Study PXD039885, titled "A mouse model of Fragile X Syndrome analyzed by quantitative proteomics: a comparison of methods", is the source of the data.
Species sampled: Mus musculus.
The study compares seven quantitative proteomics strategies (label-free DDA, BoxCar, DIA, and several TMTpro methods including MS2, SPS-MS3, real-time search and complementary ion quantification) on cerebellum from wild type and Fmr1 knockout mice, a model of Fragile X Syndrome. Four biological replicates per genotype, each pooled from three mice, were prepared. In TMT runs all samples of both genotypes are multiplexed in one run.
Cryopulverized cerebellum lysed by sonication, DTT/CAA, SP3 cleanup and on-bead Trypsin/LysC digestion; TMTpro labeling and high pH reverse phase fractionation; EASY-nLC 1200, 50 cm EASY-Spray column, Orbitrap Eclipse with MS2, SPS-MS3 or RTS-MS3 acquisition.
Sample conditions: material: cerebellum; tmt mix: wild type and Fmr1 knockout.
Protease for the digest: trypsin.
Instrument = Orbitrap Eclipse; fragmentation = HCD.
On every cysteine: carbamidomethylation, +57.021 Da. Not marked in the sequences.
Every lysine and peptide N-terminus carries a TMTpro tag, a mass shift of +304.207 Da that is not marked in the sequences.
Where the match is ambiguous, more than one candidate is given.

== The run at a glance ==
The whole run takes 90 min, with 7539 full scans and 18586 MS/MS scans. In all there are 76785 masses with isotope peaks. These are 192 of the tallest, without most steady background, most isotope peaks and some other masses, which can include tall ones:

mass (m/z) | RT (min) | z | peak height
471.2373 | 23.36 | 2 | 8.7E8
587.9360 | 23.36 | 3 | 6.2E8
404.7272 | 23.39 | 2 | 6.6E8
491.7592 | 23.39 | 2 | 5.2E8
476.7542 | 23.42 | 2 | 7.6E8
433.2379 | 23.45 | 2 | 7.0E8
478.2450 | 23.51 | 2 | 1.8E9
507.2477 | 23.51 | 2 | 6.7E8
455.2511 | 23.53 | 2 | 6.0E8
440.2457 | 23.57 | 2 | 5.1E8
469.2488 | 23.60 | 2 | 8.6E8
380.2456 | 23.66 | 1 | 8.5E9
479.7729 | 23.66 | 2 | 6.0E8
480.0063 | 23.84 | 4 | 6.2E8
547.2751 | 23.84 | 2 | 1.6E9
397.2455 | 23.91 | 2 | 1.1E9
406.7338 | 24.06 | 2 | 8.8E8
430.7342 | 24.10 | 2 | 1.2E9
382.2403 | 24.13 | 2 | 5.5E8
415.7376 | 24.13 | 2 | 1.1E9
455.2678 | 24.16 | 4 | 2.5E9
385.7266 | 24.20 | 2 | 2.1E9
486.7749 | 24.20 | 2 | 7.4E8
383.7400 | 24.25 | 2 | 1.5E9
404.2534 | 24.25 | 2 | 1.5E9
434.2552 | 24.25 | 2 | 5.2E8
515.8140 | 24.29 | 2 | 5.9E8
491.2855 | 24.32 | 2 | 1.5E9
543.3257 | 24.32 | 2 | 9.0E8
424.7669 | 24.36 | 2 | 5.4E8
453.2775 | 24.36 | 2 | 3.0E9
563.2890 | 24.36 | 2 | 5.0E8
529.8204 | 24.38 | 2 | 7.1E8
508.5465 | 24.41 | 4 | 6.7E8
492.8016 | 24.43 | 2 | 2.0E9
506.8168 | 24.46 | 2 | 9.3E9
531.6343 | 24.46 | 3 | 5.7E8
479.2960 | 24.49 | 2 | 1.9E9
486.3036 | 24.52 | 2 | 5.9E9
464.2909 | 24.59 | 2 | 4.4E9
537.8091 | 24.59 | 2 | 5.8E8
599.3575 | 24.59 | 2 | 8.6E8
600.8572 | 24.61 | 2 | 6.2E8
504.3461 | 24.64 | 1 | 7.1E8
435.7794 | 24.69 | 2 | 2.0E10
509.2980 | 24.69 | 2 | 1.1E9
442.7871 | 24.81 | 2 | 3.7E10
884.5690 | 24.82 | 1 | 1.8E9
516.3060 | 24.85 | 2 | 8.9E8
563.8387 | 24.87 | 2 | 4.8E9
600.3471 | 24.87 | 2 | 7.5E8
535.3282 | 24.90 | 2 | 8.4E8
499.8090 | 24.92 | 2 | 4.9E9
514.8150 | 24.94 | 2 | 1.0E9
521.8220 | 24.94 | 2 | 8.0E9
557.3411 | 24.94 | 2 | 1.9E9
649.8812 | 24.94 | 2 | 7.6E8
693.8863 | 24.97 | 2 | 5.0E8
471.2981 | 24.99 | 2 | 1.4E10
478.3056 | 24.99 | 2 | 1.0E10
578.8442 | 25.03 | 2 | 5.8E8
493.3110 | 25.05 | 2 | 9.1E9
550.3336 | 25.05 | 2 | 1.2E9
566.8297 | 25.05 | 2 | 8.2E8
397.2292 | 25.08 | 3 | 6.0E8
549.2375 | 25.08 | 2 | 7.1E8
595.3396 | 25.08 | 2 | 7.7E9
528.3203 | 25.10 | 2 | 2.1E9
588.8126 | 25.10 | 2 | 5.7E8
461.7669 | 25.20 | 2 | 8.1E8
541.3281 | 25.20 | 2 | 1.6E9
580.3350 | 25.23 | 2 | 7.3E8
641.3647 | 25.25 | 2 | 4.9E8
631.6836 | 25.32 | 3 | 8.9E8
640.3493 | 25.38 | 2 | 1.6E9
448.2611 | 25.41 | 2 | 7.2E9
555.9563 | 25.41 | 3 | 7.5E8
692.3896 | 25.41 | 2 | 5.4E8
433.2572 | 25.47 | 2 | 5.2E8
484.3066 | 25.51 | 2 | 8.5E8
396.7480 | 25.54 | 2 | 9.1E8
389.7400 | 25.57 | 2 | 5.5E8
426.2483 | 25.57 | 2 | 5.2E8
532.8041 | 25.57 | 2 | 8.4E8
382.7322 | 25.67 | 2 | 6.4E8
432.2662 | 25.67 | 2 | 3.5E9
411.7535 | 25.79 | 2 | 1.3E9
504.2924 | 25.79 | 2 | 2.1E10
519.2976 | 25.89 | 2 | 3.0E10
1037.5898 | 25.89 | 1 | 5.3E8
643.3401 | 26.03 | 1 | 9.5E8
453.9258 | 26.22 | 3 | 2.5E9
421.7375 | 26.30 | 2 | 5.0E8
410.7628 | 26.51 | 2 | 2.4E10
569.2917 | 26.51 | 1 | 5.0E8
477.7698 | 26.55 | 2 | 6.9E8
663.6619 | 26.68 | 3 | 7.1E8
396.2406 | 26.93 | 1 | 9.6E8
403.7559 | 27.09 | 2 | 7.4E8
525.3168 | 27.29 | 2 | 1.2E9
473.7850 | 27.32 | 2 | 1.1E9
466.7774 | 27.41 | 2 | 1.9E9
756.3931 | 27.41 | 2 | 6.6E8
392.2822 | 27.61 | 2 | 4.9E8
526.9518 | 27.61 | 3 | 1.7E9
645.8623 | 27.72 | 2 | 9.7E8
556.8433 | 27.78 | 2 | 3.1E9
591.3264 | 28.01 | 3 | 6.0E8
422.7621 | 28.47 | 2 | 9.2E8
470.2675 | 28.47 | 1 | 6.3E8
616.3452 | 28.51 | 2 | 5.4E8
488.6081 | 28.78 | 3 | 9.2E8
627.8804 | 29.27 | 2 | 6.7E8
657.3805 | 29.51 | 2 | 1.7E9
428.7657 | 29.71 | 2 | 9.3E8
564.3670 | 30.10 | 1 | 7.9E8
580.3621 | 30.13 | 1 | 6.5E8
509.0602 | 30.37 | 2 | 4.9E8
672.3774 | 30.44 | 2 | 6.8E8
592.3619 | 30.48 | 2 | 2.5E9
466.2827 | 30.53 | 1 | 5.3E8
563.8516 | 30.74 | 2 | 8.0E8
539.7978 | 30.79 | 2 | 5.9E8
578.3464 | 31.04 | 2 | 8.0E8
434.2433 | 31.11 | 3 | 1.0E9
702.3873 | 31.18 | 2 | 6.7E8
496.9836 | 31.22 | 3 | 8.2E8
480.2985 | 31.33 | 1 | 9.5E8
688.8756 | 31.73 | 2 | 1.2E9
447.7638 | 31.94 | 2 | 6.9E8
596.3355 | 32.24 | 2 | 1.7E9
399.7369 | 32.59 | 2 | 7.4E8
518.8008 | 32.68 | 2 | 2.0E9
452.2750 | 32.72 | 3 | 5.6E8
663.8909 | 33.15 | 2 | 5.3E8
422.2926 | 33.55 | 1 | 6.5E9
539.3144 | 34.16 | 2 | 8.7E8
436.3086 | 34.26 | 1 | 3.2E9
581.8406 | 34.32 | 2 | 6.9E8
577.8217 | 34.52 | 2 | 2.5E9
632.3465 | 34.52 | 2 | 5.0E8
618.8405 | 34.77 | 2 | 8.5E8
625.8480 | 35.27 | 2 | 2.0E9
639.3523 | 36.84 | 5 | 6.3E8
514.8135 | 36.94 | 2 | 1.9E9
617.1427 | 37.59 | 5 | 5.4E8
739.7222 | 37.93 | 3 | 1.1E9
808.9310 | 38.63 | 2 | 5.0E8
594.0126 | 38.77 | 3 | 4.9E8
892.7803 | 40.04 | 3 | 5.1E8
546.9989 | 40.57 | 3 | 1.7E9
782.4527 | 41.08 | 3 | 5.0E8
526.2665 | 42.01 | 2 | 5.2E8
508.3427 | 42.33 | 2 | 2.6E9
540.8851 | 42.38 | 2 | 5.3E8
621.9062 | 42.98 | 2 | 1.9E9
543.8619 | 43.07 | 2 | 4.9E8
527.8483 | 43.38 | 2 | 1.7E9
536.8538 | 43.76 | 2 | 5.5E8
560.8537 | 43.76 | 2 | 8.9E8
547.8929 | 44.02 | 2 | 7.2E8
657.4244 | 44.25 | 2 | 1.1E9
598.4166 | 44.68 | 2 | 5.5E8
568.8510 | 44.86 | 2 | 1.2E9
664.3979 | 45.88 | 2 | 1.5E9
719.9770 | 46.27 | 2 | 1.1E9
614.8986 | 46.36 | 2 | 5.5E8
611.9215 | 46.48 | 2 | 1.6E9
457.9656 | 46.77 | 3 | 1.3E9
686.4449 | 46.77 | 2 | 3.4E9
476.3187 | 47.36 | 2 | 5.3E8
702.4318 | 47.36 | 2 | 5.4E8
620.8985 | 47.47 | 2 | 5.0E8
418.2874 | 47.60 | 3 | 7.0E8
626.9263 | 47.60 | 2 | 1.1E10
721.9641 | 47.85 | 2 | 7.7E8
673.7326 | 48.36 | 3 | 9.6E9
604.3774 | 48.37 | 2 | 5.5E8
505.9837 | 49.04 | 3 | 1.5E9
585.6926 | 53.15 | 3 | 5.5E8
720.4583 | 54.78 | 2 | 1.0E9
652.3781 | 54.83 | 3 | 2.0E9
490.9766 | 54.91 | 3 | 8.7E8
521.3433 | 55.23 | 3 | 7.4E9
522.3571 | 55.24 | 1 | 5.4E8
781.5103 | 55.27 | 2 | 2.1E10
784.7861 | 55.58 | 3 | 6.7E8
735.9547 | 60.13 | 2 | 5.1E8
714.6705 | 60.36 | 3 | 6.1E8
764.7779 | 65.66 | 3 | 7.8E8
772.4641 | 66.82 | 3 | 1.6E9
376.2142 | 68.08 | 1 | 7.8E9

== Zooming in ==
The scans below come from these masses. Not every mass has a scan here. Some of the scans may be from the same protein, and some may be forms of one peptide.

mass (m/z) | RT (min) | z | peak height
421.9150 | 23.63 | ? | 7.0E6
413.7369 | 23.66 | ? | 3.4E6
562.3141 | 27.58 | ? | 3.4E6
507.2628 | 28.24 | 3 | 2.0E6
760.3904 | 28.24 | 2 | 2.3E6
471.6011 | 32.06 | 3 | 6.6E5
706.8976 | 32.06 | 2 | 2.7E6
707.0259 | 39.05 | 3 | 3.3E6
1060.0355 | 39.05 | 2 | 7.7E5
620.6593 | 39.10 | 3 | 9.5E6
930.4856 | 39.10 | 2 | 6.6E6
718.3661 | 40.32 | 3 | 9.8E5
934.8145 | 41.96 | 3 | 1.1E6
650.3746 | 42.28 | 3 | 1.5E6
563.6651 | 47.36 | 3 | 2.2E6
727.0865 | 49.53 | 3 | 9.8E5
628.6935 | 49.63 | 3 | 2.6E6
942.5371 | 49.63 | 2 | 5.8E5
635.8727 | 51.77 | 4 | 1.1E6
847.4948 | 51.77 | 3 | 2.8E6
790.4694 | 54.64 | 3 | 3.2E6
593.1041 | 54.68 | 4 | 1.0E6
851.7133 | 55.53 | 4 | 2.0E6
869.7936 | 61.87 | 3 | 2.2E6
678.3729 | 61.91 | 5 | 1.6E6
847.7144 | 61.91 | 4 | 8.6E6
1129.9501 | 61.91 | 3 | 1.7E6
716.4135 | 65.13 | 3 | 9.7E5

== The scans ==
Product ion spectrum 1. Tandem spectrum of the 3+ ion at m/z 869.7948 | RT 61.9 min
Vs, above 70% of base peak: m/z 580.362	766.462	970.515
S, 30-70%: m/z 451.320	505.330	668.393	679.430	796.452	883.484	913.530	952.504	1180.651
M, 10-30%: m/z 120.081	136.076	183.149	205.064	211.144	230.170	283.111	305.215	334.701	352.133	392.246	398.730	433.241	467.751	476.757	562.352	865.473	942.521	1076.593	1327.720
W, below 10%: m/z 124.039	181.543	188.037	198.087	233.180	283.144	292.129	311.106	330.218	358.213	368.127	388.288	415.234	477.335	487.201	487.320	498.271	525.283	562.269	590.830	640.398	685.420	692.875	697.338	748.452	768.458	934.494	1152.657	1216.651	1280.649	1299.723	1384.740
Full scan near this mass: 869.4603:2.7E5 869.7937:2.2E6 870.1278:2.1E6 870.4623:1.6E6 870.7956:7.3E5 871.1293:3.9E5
Best match: SIYQSSPLFGM[+15.9949]YFSVEK, probability 99%
Protein: Mitochondrial amidoxime reducing component 2 (Mtarc2, Q922Q1)
Peak identities: 451.32 -> y1; 580.36 -> y2; 679.43 -> y3; 766.46 -> y4; 913.53 -> y5; 1076.59 -> y6; 1280.65 -> y8; 392.25 -> b1; 505.33 -> b2; 668.39 -> b3; 796.45 -> b4; 883.48 -> b5; 970.52 -> b6; 1180.65 -> b8; 1327.72 -> b9; 1384.74 -> b10; 562.35 -> y2-H2O; 748.45 -> y4-H2O; 1216.65 -> y8-CH4SO; 487.32 -> b2-H2O; 865.47 -> b5-H2O; 952.50 -> b6-H2O; 477.34 -> a2; 640.40 -> a3; 768.46 -> a4; 942.52 -> a6; 1152.66 -> a8; 1299.72 -> a9; 183.15 -> internal-PL-CO; 205.06 -> internal-GM[+15.9949]; 211.14 -> internal-PL; 283.11 -> internal-M[+15.9949]Y-CO; 292.13 -> internal-YQ; 311.11 -> internal-M[+15.9949]Y; 352.13 -> internal-FGM[+15.9949]; 358.21 -> internal-PLF; 368.13 -> internal-GM[+15.9949]Y; 415.23 -> internal-PLFG; 562.27 -> internal-PLFGM[+15.9949]; 120.08 -> Imm-F; 136.08 -> Imm-Y; 305.22 -> whole tag

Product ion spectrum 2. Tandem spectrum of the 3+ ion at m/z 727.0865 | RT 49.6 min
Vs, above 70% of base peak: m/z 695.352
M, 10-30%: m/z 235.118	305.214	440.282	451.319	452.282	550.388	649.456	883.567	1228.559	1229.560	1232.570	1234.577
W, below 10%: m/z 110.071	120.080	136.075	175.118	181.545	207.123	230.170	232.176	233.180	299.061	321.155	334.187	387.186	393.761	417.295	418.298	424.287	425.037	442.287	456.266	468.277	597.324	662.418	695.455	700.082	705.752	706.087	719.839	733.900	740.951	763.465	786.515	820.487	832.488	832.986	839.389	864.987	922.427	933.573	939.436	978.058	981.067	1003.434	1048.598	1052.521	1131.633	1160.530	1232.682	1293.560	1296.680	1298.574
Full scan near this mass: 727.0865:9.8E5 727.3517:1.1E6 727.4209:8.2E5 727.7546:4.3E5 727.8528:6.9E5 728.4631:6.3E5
Best match: FPLTGLDM[+15.9949]TPHVVK, probability 99%
Protein: ubiquitinyl hydrolase 1 (Usp31, E9Q6Y8)
Peak identities: 451.32 -> y1; 550.39 -> y2; 649.46 -> y3; 786.52 -> y4; 393.76 -> y4++; 883.57 -> y5; 442.29 -> y5++; 452.28 -> b1; 662.42 -> b3; 763.47 -> b4; 820.49 -> b5; 933.57 -> b6; 1048.60 -> b7; 1296.68 -> b9; 1131.63 -> b8-CH4SO; 1232.68 -> b9-CH4SO; 424.29 -> a1; 705.75 -> precursor-CH4SO+++; 334.19 -> internal-PHV; 387.19 -> internal-TGLD; 597.32 -> internal-PLTGLD; 110.07 -> Imm-H; 120.08 -> Imm-F; 305.21 -> whole tag; 706.09 -> precursor-CH4SO+++ isotope

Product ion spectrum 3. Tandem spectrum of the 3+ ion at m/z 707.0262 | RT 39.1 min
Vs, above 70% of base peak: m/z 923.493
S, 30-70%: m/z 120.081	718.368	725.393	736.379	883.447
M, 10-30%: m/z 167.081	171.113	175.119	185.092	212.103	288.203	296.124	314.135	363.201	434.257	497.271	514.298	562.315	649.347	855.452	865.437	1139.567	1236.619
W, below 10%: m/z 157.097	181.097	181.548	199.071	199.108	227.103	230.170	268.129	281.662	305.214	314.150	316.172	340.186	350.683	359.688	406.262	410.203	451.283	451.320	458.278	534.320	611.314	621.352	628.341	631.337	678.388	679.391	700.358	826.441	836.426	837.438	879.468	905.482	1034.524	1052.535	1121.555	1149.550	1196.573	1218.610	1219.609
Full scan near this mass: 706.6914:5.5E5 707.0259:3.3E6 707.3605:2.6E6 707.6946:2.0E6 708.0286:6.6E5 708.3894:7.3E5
Best match: EQSSFPSEPTPNPELR, probability 99%
Protein: Cdc42 effector protein 1 (Cdc42ep1, Q91W92)
Peak identities: 175.12 -> y1; 288.20 -> y2; 514.30 -> y4; 628.34 -> y5; 725.39 -> y6; 363.20 -> y6++; 826.44 -> y7; 923.49 -> y8; 1052.54 -> y9; 1139.57 -> y10; 1236.62 -> y11; 434.26 -> b1; 562.32 -> b2; 649.35 -> b3; 736.38 -> b4; 883.45 -> b5; 1196.57 -> b8; 497.27 -> y4-NH3; 611.31 -> y5-NH3; 905.48 -> y8-H2O; 1034.52 -> y9-H2O; 1121.56 -> y10-H2O; 1218.61 -> y11-H2O; 631.34 -> b3-H2O; 718.37 -> b4-H2O; 865.44 -> b5-H2O; 406.26 -> a1; 534.32 -> a2; 621.35 -> a3; 855.45 -> a5; 157.10 -> internal-PS-CO; 167.08 -> internal-PS-H2O; 171.11 -> internal-PT-CO; 181.10 -> internal-PT-H2O; 185.09 -> internal-PS; 199.11 -> internal-PT; 212.10 -> internal-PN; 227.10 -> internal-EP; 296.12 -> internal-PSE-H2O; 314.14 -> internal-PSE; 340.19 -> internal-PEL; 410.20 -> internal-PTPN; 120.08 -> Imm-F; 305.21 -> whole tag; 1219.61 -> y11-H2O isotope

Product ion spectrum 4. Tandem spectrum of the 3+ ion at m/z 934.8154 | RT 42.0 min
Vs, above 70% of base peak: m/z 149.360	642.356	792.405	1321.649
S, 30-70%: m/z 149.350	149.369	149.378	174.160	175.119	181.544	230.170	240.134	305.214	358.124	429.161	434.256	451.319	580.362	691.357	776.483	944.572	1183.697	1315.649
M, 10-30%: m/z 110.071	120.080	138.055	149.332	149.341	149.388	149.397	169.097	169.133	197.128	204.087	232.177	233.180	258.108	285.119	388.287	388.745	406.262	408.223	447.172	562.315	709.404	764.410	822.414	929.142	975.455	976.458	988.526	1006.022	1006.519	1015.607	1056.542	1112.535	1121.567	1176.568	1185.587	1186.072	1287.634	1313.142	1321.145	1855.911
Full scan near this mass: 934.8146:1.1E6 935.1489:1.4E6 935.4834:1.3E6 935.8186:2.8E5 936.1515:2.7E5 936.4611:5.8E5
Best match: EQETPVFTELSRENEEEK, probability 90%
Protein: DNA/RNA-binding protein KIN17 (Kin, Q8K339)
Peak identities: 451.32 -> y1; 580.36 -> y2; 709.40 -> y3; 1006.02 -> y14++; 1056.54 -> y15++; 434.26 -> b1; 562.32 -> b2; 691.36 -> b3; 792.41 -> b4; 988.53 -> b6; 1176.57 -> b17++; 406.26 -> a1; 764.41 -> a4; 929.14 -> precursor-NH3+++; 120.08 -> Imm-F; 305.21 -> whole tag; 1006.52 -> y14++ isotope

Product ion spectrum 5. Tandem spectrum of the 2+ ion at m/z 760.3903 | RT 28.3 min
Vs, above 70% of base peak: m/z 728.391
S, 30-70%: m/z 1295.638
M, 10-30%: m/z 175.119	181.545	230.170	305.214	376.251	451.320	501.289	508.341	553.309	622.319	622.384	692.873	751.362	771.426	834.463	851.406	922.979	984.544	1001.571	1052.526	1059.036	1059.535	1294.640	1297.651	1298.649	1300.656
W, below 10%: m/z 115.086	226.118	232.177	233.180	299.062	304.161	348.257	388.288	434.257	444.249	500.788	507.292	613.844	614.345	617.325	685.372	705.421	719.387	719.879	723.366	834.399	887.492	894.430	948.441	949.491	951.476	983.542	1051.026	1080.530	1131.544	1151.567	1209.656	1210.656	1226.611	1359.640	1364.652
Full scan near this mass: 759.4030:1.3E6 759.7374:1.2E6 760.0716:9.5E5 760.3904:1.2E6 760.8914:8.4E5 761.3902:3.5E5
Best match: AMDEM[+15.9949]NGK, probability 90%
Protein: Heterogeneous nuclear ribonucleoprotein Q (Hnrnpr, Q8VHM5)
Peak identities: 451.32 -> y1; 508.34 -> y2; 622.38 -> y3; 376.25 -> b1; 507.29 -> b2; 622.32 -> b3; 751.36 -> b4; 705.42 -> y4-CH4SO; 834.46 -> y5-CH4SO; 949.49 -> y6-CH4SO; 1080.53 -> y7-CH4SO; 834.40 -> b5-CH4SO; 948.44 -> b6-CH4SO; 348.26 -> a1; 723.37 -> a4; 728.39 -> precursor-CH4SO++; 305.21 -> whole tag

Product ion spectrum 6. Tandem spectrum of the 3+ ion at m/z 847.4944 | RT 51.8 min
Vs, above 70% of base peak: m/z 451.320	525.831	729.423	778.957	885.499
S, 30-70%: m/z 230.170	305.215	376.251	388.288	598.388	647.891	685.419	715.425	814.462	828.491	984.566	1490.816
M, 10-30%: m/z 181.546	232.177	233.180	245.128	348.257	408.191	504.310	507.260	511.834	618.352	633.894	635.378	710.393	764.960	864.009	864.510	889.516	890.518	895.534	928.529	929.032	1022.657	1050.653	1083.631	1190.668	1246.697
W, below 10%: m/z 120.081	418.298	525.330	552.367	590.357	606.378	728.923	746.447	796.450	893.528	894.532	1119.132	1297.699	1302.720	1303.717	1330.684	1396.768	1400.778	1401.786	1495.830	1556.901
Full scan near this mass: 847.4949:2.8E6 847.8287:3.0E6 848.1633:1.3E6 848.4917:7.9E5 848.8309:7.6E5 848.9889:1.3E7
Best match: AQNKPFYVVAESFK, probability 99%
Protein: Translation initiation factor eIF2B subunit alpha (Eif2b1, Q99LC8)
Peak identities: 451.32 -> y1; 598.39 -> y2; 685.42 -> y3; 814.46 -> y4; 885.50 -> y5; 984.57 -> y6; 1083.63 -> y7; 1246.70 -> y8; 1490.82 -> y10; 376.25 -> b1; 504.31 -> b2; 618.35 -> b3; 1050.65 -> b4; 525.83 -> b4++; 647.89 -> b6++; 729.42 -> b7++; 1556.90 -> b8; 778.96 -> b8++; 828.49 -> b9++; 864.01 -> b10++; 928.53 -> b11++; 796.45 -> y4-H2O; 348.26 -> a1; 590.36 -> a3; 1022.66 -> a4; 245.13 -> internal-PF; 408.19 -> internal-PFY; 507.26 -> internal-PFYV; 120.08 -> Imm-F; 305.22 -> whole tag; 929.03 -> b11++ isotope

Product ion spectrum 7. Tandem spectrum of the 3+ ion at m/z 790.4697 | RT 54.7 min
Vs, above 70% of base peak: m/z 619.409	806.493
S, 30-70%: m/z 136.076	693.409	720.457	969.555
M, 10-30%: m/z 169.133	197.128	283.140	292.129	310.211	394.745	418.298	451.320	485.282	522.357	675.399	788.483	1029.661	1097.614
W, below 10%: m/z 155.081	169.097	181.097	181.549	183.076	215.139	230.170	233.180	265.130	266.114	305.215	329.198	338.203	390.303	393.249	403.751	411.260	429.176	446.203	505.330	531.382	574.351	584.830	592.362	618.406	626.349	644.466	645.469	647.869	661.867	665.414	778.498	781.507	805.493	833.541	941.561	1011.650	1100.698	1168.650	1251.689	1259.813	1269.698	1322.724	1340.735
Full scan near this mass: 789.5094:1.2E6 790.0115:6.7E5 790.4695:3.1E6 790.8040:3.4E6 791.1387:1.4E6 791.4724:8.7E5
Best match: ISSTLYQATAPVLTPAK, probability 99%
Protein: Dolichyl-diphosphooligosaccharide--protein glycosyltransferase subunit KCP2 (Krtcap2, Q5RL79)
Peak identities: 451.32 -> y1; 522.36 -> y2; 619.41 -> y3; 310.21 -> y3++; 720.46 -> y4; 833.54 -> y5; 1029.66 -> y7; 1100.70 -> y8; 418.30 -> b1; 505.33 -> b2; 592.36 -> b3; 693.41 -> b4; 806.49 -> b5; 969.56 -> b6; 1097.61 -> b7; 1168.65 -> b8; 1269.70 -> b9; 1340.74 -> b10; 1011.65 -> y7-H2O; 574.35 -> b3-H2O; 675.40 -> b4-H2O; 788.48 -> b5-H2O; 1251.69 -> b9-H2O; 1322.72 -> b10-H2O; 390.30 -> a1; 665.41 -> a4; 778.50 -> a5; 941.56 -> a6; 169.10 -> internal-AP; 169.13 -> internal-PV-CO; 197.13 -> internal-PV; 215.14 -> internal-TL; 292.13 -> internal-YQ; 411.26 -> internal-PVLT; 136.08 -> Imm-Y; 305.22 -> whole tag

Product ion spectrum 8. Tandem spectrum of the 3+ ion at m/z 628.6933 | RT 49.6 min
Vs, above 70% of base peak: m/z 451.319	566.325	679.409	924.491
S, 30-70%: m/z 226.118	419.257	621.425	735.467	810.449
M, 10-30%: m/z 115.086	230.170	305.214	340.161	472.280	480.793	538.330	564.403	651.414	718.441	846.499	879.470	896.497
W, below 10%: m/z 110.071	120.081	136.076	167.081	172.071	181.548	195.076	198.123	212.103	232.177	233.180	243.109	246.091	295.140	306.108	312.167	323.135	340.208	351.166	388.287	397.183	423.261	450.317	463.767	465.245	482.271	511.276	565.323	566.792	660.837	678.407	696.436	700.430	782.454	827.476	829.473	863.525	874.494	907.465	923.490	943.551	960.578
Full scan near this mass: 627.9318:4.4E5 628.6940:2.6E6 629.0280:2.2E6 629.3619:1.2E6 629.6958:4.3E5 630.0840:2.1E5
Best match: NFLMNPQNGLK, probability 99%
Protein: Ubiquitin-like domain-containing CTD phosphatase 1 (Ublcp1, Q8BGR9)
Peak identities: 451.32 -> y1; 564.40 -> y2; 621.43 -> y3; 735.47 -> y4; 863.53 -> y5; 960.58 -> y6; 480.79 -> y6++; 419.26 -> b1; 566.33 -> b2; 679.41 -> b3; 810.45 -> b4; 924.49 -> b5; 718.44 -> y4-NH3; 846.50 -> y5-NH3; 943.55 -> y6-NH3; 472.28 -> y6-NH3++; 907.47 -> b5-NH3; 538.33 -> a2; 651.41 -> a3; 782.45 -> a4; 896.50 -> a5; 172.07 -> internal-NG; 198.12 -> internal-PQ-CO; 212.10 -> internal-NP; 226.12 -> internal-PQ; 243.11 -> internal-QN; 246.09 -> internal-MN; 340.16 -> internal-NPQ; 397.18 -> internal-PQNG; 120.08 -> Imm-F; 305.21 -> whole tag

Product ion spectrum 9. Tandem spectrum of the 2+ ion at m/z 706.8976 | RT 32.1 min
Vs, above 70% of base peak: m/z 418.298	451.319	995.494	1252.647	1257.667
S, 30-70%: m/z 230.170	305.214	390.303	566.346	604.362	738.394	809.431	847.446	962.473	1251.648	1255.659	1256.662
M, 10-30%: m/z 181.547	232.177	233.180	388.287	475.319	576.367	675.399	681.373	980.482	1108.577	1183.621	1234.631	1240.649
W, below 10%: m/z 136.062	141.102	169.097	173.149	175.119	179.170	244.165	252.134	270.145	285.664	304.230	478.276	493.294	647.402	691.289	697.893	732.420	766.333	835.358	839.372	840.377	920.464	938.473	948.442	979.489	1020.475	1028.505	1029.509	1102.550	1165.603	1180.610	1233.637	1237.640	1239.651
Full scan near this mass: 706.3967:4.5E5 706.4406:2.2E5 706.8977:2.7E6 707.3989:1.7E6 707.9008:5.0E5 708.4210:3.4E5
Best match: IGEAGDDK, probability 99%
Protein: ubiquitinyl hydrolase 1 (Usp31, E9Q6Y8)
Peak identities: 451.32 -> y1; 566.35 -> y2; 681.37 -> y3; 738.39 -> y4; 809.43 -> y5; 938.47 -> y6; 995.49 -> y7; 418.30 -> b1; 475.32 -> b2; 604.36 -> b3; 675.40 -> b4; 732.42 -> b5; 847.45 -> b6; 962.47 -> b7; 920.46 -> y6-H2O; 390.30 -> a1; 576.37 -> a3; 647.40 -> a4; 697.89 -> precursor-H2O++; 305.21 -> whole tag

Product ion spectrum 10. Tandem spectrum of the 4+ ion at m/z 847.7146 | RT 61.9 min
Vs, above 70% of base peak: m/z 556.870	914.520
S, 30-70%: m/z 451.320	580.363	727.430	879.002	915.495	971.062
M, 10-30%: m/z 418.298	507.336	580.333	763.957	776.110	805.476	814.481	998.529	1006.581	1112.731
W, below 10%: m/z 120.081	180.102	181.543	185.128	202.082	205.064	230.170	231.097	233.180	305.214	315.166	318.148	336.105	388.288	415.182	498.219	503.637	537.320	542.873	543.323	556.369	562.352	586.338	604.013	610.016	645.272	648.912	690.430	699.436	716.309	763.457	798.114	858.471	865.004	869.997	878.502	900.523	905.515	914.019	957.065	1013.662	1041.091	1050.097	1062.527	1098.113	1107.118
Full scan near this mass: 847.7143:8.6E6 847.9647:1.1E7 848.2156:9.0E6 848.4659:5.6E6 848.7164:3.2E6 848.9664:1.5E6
Best match: IYKVPSTETEALASNLM[+15.9949]GMFEK, probability 99%
Protein: Rab GDP dissociation inhibitor alpha (Gdi1, P50396)
Peak identities: 451.32 -> y1; 580.36 -> y2; 727.43 -> y3; 858.47 -> y4; 915.50 -> y5; 1062.53 -> y6; 418.30 -> b1; 1013.66 -> b3; 507.34 -> b3++; 1112.73 -> b4; 556.87 -> b4++; 648.91 -> b6++; 699.44 -> b7++; 763.96 -> b8++; 814.48 -> b9++; 879.00 -> b10++; 914.52 -> b11++; 971.06 -> b12++; 1006.58 -> b13++; 1050.10 -> b14++; 1107.12 -> b15++; 562.35 -> y2-H2O; 998.53 -> y6-CH4SO; 690.43 -> b7-H2O++; 805.48 -> b9-H2O++; 870.00 -> b10-H2O++; 905.52 -> b11-H2O++; 1041.09 -> b14-H2O++; 1098.11 -> b15-H2O++; 185.13 -> internal-AL; 202.08 -> internal-SN; 205.06 -> internal-M[+15.9949]G; 231.10 -> internal-TE; 315.17 -> internal-SNL; 318.15 -> internal-LM[+15.9949]G; 336.11 -> internal-M[+15.9949]GM; 415.18 -> internal-PSTE; 645.27 -> internal-PSTETE; 120.08 -> Imm-F; 305.21 -> whole tag

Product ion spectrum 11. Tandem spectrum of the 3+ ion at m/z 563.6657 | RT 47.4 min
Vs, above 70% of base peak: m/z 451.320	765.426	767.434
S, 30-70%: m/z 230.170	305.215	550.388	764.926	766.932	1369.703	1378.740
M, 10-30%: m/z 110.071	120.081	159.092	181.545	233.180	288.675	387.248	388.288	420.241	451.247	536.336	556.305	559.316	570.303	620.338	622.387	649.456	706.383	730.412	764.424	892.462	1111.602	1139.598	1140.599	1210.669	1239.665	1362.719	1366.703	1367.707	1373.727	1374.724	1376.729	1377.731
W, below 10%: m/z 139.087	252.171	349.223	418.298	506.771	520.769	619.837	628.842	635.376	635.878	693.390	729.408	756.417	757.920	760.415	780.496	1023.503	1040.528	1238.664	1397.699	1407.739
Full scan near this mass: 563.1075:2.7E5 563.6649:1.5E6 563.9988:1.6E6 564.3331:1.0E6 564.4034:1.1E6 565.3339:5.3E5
Best match: DRFWMVVK, probability 99%
Protein: Mitochondrial amidoxime reducing component 2 (Mtarc2, Q922Q1)
Peak identities: 451.32 -> y1; 550.39 -> y2; 649.46 -> y3; 780.50 -> y4; 635.38 -> y7++; 420.24 -> b1; 288.68 -> b2++; 1040.53 -> b5; 520.77 -> b5++; 1139.60 -> b6; 570.30 -> b6++; 1238.66 -> b7; 619.84 -> b7++; 559.32 -> b2-NH3; 706.38 -> b3-NH3; 892.46 -> b4-NH3; 1023.50 -> b5-NH3; 1111.60 -> a6; 1210.67 -> a7; 120.08 -> Imm-F; 159.09 -> Imm-W; 305.22 -> whole tag; 635.88 -> y7++ isotope; 1140.60 -> b6 isotope; 1239.67 -> b7 isotope

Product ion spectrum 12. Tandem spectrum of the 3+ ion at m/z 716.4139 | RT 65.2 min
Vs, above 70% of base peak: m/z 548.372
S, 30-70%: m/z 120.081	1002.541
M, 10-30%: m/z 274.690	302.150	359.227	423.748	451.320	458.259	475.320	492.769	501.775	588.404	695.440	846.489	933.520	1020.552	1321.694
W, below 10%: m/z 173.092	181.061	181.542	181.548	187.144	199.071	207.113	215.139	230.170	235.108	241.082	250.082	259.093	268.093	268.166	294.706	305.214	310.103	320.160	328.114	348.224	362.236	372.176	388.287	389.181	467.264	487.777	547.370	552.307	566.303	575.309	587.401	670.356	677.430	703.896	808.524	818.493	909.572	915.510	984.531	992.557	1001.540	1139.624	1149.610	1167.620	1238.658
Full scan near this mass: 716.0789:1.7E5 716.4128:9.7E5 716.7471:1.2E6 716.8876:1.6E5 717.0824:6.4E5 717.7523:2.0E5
Best match: GLLEESSFATLFPK, probability 99%
Protein: KRR1 small subunit processome component homolog (Krr1, Q8BGA5)
Peak identities: 451.32 -> y1; 548.37 -> y2; 274.69 -> y2++; 695.44 -> y3; 348.22 -> y3++; 808.52 -> y4; 909.57 -> y5; 362.24 -> b1; 475.32 -> b2; 588.40 -> b3; 846.49 -> b5; 933.52 -> b6; 1020.55 -> b7; 1167.62 -> b8; 1238.66 -> b9; 677.43 -> y3-H2O; 915.51 -> b6-H2O; 1002.54 -> b7-H2O; 1149.61 -> b8-H2O; 1321.69 -> b10-H2O; 818.49 -> a5; 992.56 -> a7; 1139.62 -> a8; 173.09 -> internal-AT; 187.14 -> internal-TL-CO; 207.11 -> internal-SF-CO; 215.14 -> internal-TL; 235.11 -> internal-SF; 241.08 -> internal-EE-H2O; 259.09 -> internal-EE; 302.15 -> internal-FAT-H2O; 320.16 -> internal-FAT; 372.18 -> internal-LEE; 120.08 -> Imm-F; 305.21 -> whole tag

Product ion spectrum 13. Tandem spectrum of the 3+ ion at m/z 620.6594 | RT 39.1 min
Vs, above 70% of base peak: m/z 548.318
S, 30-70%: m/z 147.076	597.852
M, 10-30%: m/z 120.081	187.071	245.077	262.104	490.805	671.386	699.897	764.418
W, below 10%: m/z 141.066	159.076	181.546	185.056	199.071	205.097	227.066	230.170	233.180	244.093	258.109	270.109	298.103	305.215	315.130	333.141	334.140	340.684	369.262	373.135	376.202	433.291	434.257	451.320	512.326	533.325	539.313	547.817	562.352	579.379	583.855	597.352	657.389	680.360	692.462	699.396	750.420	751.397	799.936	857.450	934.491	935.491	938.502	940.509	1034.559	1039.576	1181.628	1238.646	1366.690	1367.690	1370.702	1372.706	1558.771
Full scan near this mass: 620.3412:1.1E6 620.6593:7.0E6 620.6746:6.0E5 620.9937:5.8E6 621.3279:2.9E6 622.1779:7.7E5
Best match: KQN[+0.9840]DVFGEADQ, probability 95%
Protein: Rab GDP dissociation inhibitor alpha (Gdi1, P50396)
Peak identities: 147.08 -> y1; 262.10 -> y2; 333.14 -> y3; 369.26 -> b1++; 433.29 -> b2++; 490.81 -> b3++; 548.32 -> b4++; 597.85 -> b5++; 671.39 -> b6++; 699.90 -> b7++; 764.42 -> b8++; 799.94 -> b9++; 857.45 -> b10++; 244.09 -> y2-H2O; 245.08 -> y2-NH3; 315.13 -> y3-H2O; 539.31 -> b4-H2O++; 159.08 -> internal-GE-CO; 187.07 -> internal-GE; 205.10 -> internal-FG; 258.11 -> internal-GEA; 334.14 -> internal-FGE; 373.14 -> internal-GEAD; 120.08 -> Imm-F; 305.22 -> whole tag

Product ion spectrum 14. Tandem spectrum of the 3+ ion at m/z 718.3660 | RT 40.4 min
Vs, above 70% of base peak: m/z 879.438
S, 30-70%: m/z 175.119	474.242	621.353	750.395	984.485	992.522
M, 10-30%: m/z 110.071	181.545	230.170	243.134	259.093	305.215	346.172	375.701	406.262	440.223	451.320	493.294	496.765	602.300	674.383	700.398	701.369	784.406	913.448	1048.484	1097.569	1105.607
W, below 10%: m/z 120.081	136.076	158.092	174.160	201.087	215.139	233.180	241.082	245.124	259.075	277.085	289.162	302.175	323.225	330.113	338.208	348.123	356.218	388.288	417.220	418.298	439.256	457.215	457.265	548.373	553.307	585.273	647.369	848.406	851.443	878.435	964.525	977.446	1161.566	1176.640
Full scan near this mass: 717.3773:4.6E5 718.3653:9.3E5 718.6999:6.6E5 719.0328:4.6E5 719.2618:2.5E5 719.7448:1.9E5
Best match: TSQEELLAEM[+15.9949]VQGQNR, probability 99%
Protein: Zinc finger CCCH domain-containing protein 14 (Zc3h14, Q8BJ05)
Peak identities: 175.12 -> y1; 289.16 -> y2; 417.22 -> y3; 474.24 -> y4; 602.30 -> y5; 701.37 -> y6; 848.41 -> y7; 977.45 -> y8; 1048.48 -> y9; 1161.57 -> y10; 406.26 -> b1; 493.29 -> b2; 621.35 -> b3; 750.40 -> b4; 879.44 -> b5; 992.52 -> b6; 1105.61 -> b7; 1176.64 -> b8; 158.09 -> y1-NH3; 457.22 -> y4-NH3; 585.27 -> y5-NH3; 784.41 -> y7-CH4SO; 913.45 -> y8-CH4SO; 984.49 -> y9-CH4SO; 1097.57 -> y10-CH4SO; 851.44 -> a5; 964.53 -> a6; 201.09 -> internal-AE; 215.14 -> internal-EL-CO; 241.08 -> internal-EE-H2O; 243.13 -> internal-EL; 259.08 -> internal-EM[+15.9949]-H2O; 259.09 -> internal-EE; 277.09 -> internal-EM[+15.9949]; 330.11 -> internal-AEM[+15.9949]-H2O; 338.21 -> internal-ELL-H2O; 348.12 -> internal-AEM[+15.9949]; 356.22 -> internal-ELL; 305.22 -> whole tag

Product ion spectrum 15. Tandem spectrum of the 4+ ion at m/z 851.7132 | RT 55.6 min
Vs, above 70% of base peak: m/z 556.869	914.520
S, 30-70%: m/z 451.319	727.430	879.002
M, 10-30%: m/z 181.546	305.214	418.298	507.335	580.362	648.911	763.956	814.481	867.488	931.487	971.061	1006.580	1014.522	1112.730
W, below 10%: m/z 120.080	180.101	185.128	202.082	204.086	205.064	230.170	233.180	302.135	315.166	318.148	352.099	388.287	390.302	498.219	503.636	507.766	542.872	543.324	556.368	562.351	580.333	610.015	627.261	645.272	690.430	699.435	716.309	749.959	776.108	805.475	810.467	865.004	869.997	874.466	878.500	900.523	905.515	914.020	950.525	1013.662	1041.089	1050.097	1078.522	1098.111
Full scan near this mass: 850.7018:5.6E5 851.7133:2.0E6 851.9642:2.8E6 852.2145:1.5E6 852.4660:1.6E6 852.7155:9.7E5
Compared with scan 10, the neutral mass is about 15.99 Da heavier. Shared peaks include scan 10's b10++, b11++, b12++, b13++, b14++, y1, y2 and y3. Moved by the same mass: that scan's y4 to 874.47, y5 to 931.49, y6 to 1078.52.
Best match: IYKVPSTETEALASNLM[+15.9949]GM[+15.9949]FEK, probability 99%
Protein: Rab GDP dissociation inhibitor alpha (Gdi1, P50396)
Peak identities: 451.32 -> y1; 580.36 -> y2; 727.43 -> y3; 874.47 -> y4; 931.49 -> y5; 1078.52 -> y6; 418.30 -> b1; 1013.66 -> b3; 507.34 -> b3++; 1112.73 -> b4; 556.87 -> b4++; 648.91 -> b6++; 699.44 -> b7++; 763.96 -> b8++; 814.48 -> b9++; 879.00 -> b10++; 914.52 -> b11++; 971.06 -> b12++; 1006.58 -> b13++; 1050.10 -> b14++; 562.35 -> y2-H2O; 810.47 -> y4-CH4SO; 867.49 -> y5-CH4SO; 1014.52 -> y6-CH4SO; 690.43 -> b7-H2O++; 805.48 -> b9-H2O++; 870.00 -> b10-H2O++; 905.52 -> b11-H2O++; 1041.09 -> b14-H2O++; 1098.11 -> b15-H2O++; 390.30 -> a1; 185.13 -> internal-AL; 202.08 -> internal-SN; 205.06 -> internal-M[+15.9949]G; 302.14 -> internal-TEA; 315.17 -> internal-SNL; 318.15 -> internal-LM[+15.9949]G; 352.10 -> internal-M[+15.9949]GM[+15.9949]; 645.27 -> internal-PSTETE; 120.08 -> Imm-F; 305.21 -> whole tag

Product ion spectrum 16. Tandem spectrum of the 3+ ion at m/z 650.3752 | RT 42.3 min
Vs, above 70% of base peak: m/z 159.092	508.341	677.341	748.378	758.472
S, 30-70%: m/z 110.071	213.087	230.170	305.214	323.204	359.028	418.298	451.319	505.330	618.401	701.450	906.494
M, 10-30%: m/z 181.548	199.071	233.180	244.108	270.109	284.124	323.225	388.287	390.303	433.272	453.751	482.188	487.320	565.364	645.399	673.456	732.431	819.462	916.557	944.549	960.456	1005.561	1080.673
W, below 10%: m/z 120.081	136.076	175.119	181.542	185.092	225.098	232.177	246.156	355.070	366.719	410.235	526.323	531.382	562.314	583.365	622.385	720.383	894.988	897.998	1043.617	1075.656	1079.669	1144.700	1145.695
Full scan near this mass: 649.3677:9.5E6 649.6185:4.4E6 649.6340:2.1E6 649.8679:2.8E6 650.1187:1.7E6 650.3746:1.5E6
Best match: LSPVGWVSSSHGK, probability 99%
Protein: Cdc42 effector protein 1 (Cdc42ep1, Q91W92)
Peak identities: 451.32 -> y1; 508.34 -> y2; 645.40 -> y3; 323.20 -> y3++; 732.43 -> y4; 366.72 -> y4++; 819.46 -> y5; 410.24 -> y5++; 906.49 -> y6; 453.75 -> y6++; 1005.56 -> y7; 418.30 -> b1; 505.33 -> b2; 701.45 -> b4; 758.47 -> b5; 944.55 -> b6; 1043.62 -> b7; 487.32 -> b2-H2O; 390.30 -> a1; 673.46 -> a4; 916.56 -> a6; 185.09 -> internal-SP; 225.10 -> internal-SH; 244.11 -> internal-GW; 110.07 -> Imm-H; 159.09 -> Imm-W; 305.21 -> whole tag

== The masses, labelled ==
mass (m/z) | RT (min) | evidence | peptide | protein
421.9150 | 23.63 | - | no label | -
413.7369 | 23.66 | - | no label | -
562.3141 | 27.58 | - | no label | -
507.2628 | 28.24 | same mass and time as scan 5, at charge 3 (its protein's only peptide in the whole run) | AMDEM[+15.9949]NGK | Hnrnpr (rests on one peptide)
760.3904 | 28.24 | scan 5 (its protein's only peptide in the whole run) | AMDEM[+15.9949]NGK | Hnrnpr (rests on one peptide)
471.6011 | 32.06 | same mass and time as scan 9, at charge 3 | IGEAGDDK | Usp31
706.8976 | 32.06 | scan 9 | IGEAGDDK | Usp31
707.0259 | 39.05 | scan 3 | EQSSFPSEPTPNPELR | Cdc42ep1
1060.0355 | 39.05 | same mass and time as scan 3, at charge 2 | EQSSFPSEPTPNPELR | Cdc42ep1
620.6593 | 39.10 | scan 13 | KQN[+0.9840]DVFGEADQ | Gdi1
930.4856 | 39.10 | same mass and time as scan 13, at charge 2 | KQN[+0.9840]DVFGEADQ | Gdi1
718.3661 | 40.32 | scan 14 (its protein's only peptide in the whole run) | TSQEELLAEM[+15.9949]VQGQNR | Zc3h14 (rests on one peptide)
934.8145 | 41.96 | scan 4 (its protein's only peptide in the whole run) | EQETPVFTELSRENEEEK | Kin (rests on one peptide)
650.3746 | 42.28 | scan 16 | LSPVGWVSSSHGK | Cdc42ep1
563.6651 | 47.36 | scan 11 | DRFWMVVK | Mtarc2
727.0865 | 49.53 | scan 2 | FPLTGLDM[+15.9949]TPHVVK | Usp31
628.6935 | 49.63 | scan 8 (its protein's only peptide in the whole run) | NFLMNPQNGLK | Ublcp1 (rests on one peptide)
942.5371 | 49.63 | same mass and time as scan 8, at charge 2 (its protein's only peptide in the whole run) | NFLMNPQNGLK | Ublcp1 (rests on one peptide)
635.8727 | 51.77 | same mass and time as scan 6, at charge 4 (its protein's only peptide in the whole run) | AQNKPFYVVAESFK | Eif2b1 (rests on one peptide)
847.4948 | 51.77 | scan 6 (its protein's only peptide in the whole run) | AQNKPFYVVAESFK | Eif2b1 (rests on one peptide)
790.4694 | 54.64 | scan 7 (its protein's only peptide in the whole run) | ISSTLYQATAPVLTPAK | Krtcap2 (rests on one peptide)
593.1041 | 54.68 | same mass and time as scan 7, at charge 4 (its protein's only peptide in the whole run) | ISSTLYQATAPVLTPAK | Krtcap2 (rests on one peptide)
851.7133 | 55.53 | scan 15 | IYKVPSTETEALASNLM[+15.9949]GM[+15.9949]FEK | Gdi1
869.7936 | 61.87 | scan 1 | SIYQSSPLFGM[+15.9949]YFSVEK | Mtarc2
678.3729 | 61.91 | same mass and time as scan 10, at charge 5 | IYKVPSTETEALASNLM[+15.9949]GMFEK | Gdi1
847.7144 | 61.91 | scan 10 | IYKVPSTETEALASNLM[+15.9949]GMFEK | Gdi1
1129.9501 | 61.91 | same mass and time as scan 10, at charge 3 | IYKVPSTETEALASNLM[+15.9949]GMFEK | Gdi1
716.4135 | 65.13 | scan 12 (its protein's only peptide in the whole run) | GLLEESSFATLFPK | Krr1 (rests on one peptide)

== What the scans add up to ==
- Scans 1 and 11: 2 peptides of Mitochondrial amidoxime reducing component 2 (Mtarc2, Q922Q1). These scans cover residues 90-97 and 307-323 of its 338 residues.
- Scans 2 and 9: 2 peptides of ubiquitinyl hydrolase 1 (Usp31, E9Q6Y8). These scans cover residues 657-670 and 892-899 of its 1344 residues.
- Scans 3 and 16: 2 peptides of Cdc42 effector protein 1 (Cdc42ep1, Q91W92). These scans cover residues 18-30 and 188-203 of its 409 residues.
- Scans 10, 13 and 15: 2 peptides of Rab GDP dissociation inhibitor alpha (Gdi1, P50396). These scans cover residues 116-137 and 437-447 of its 447 residues.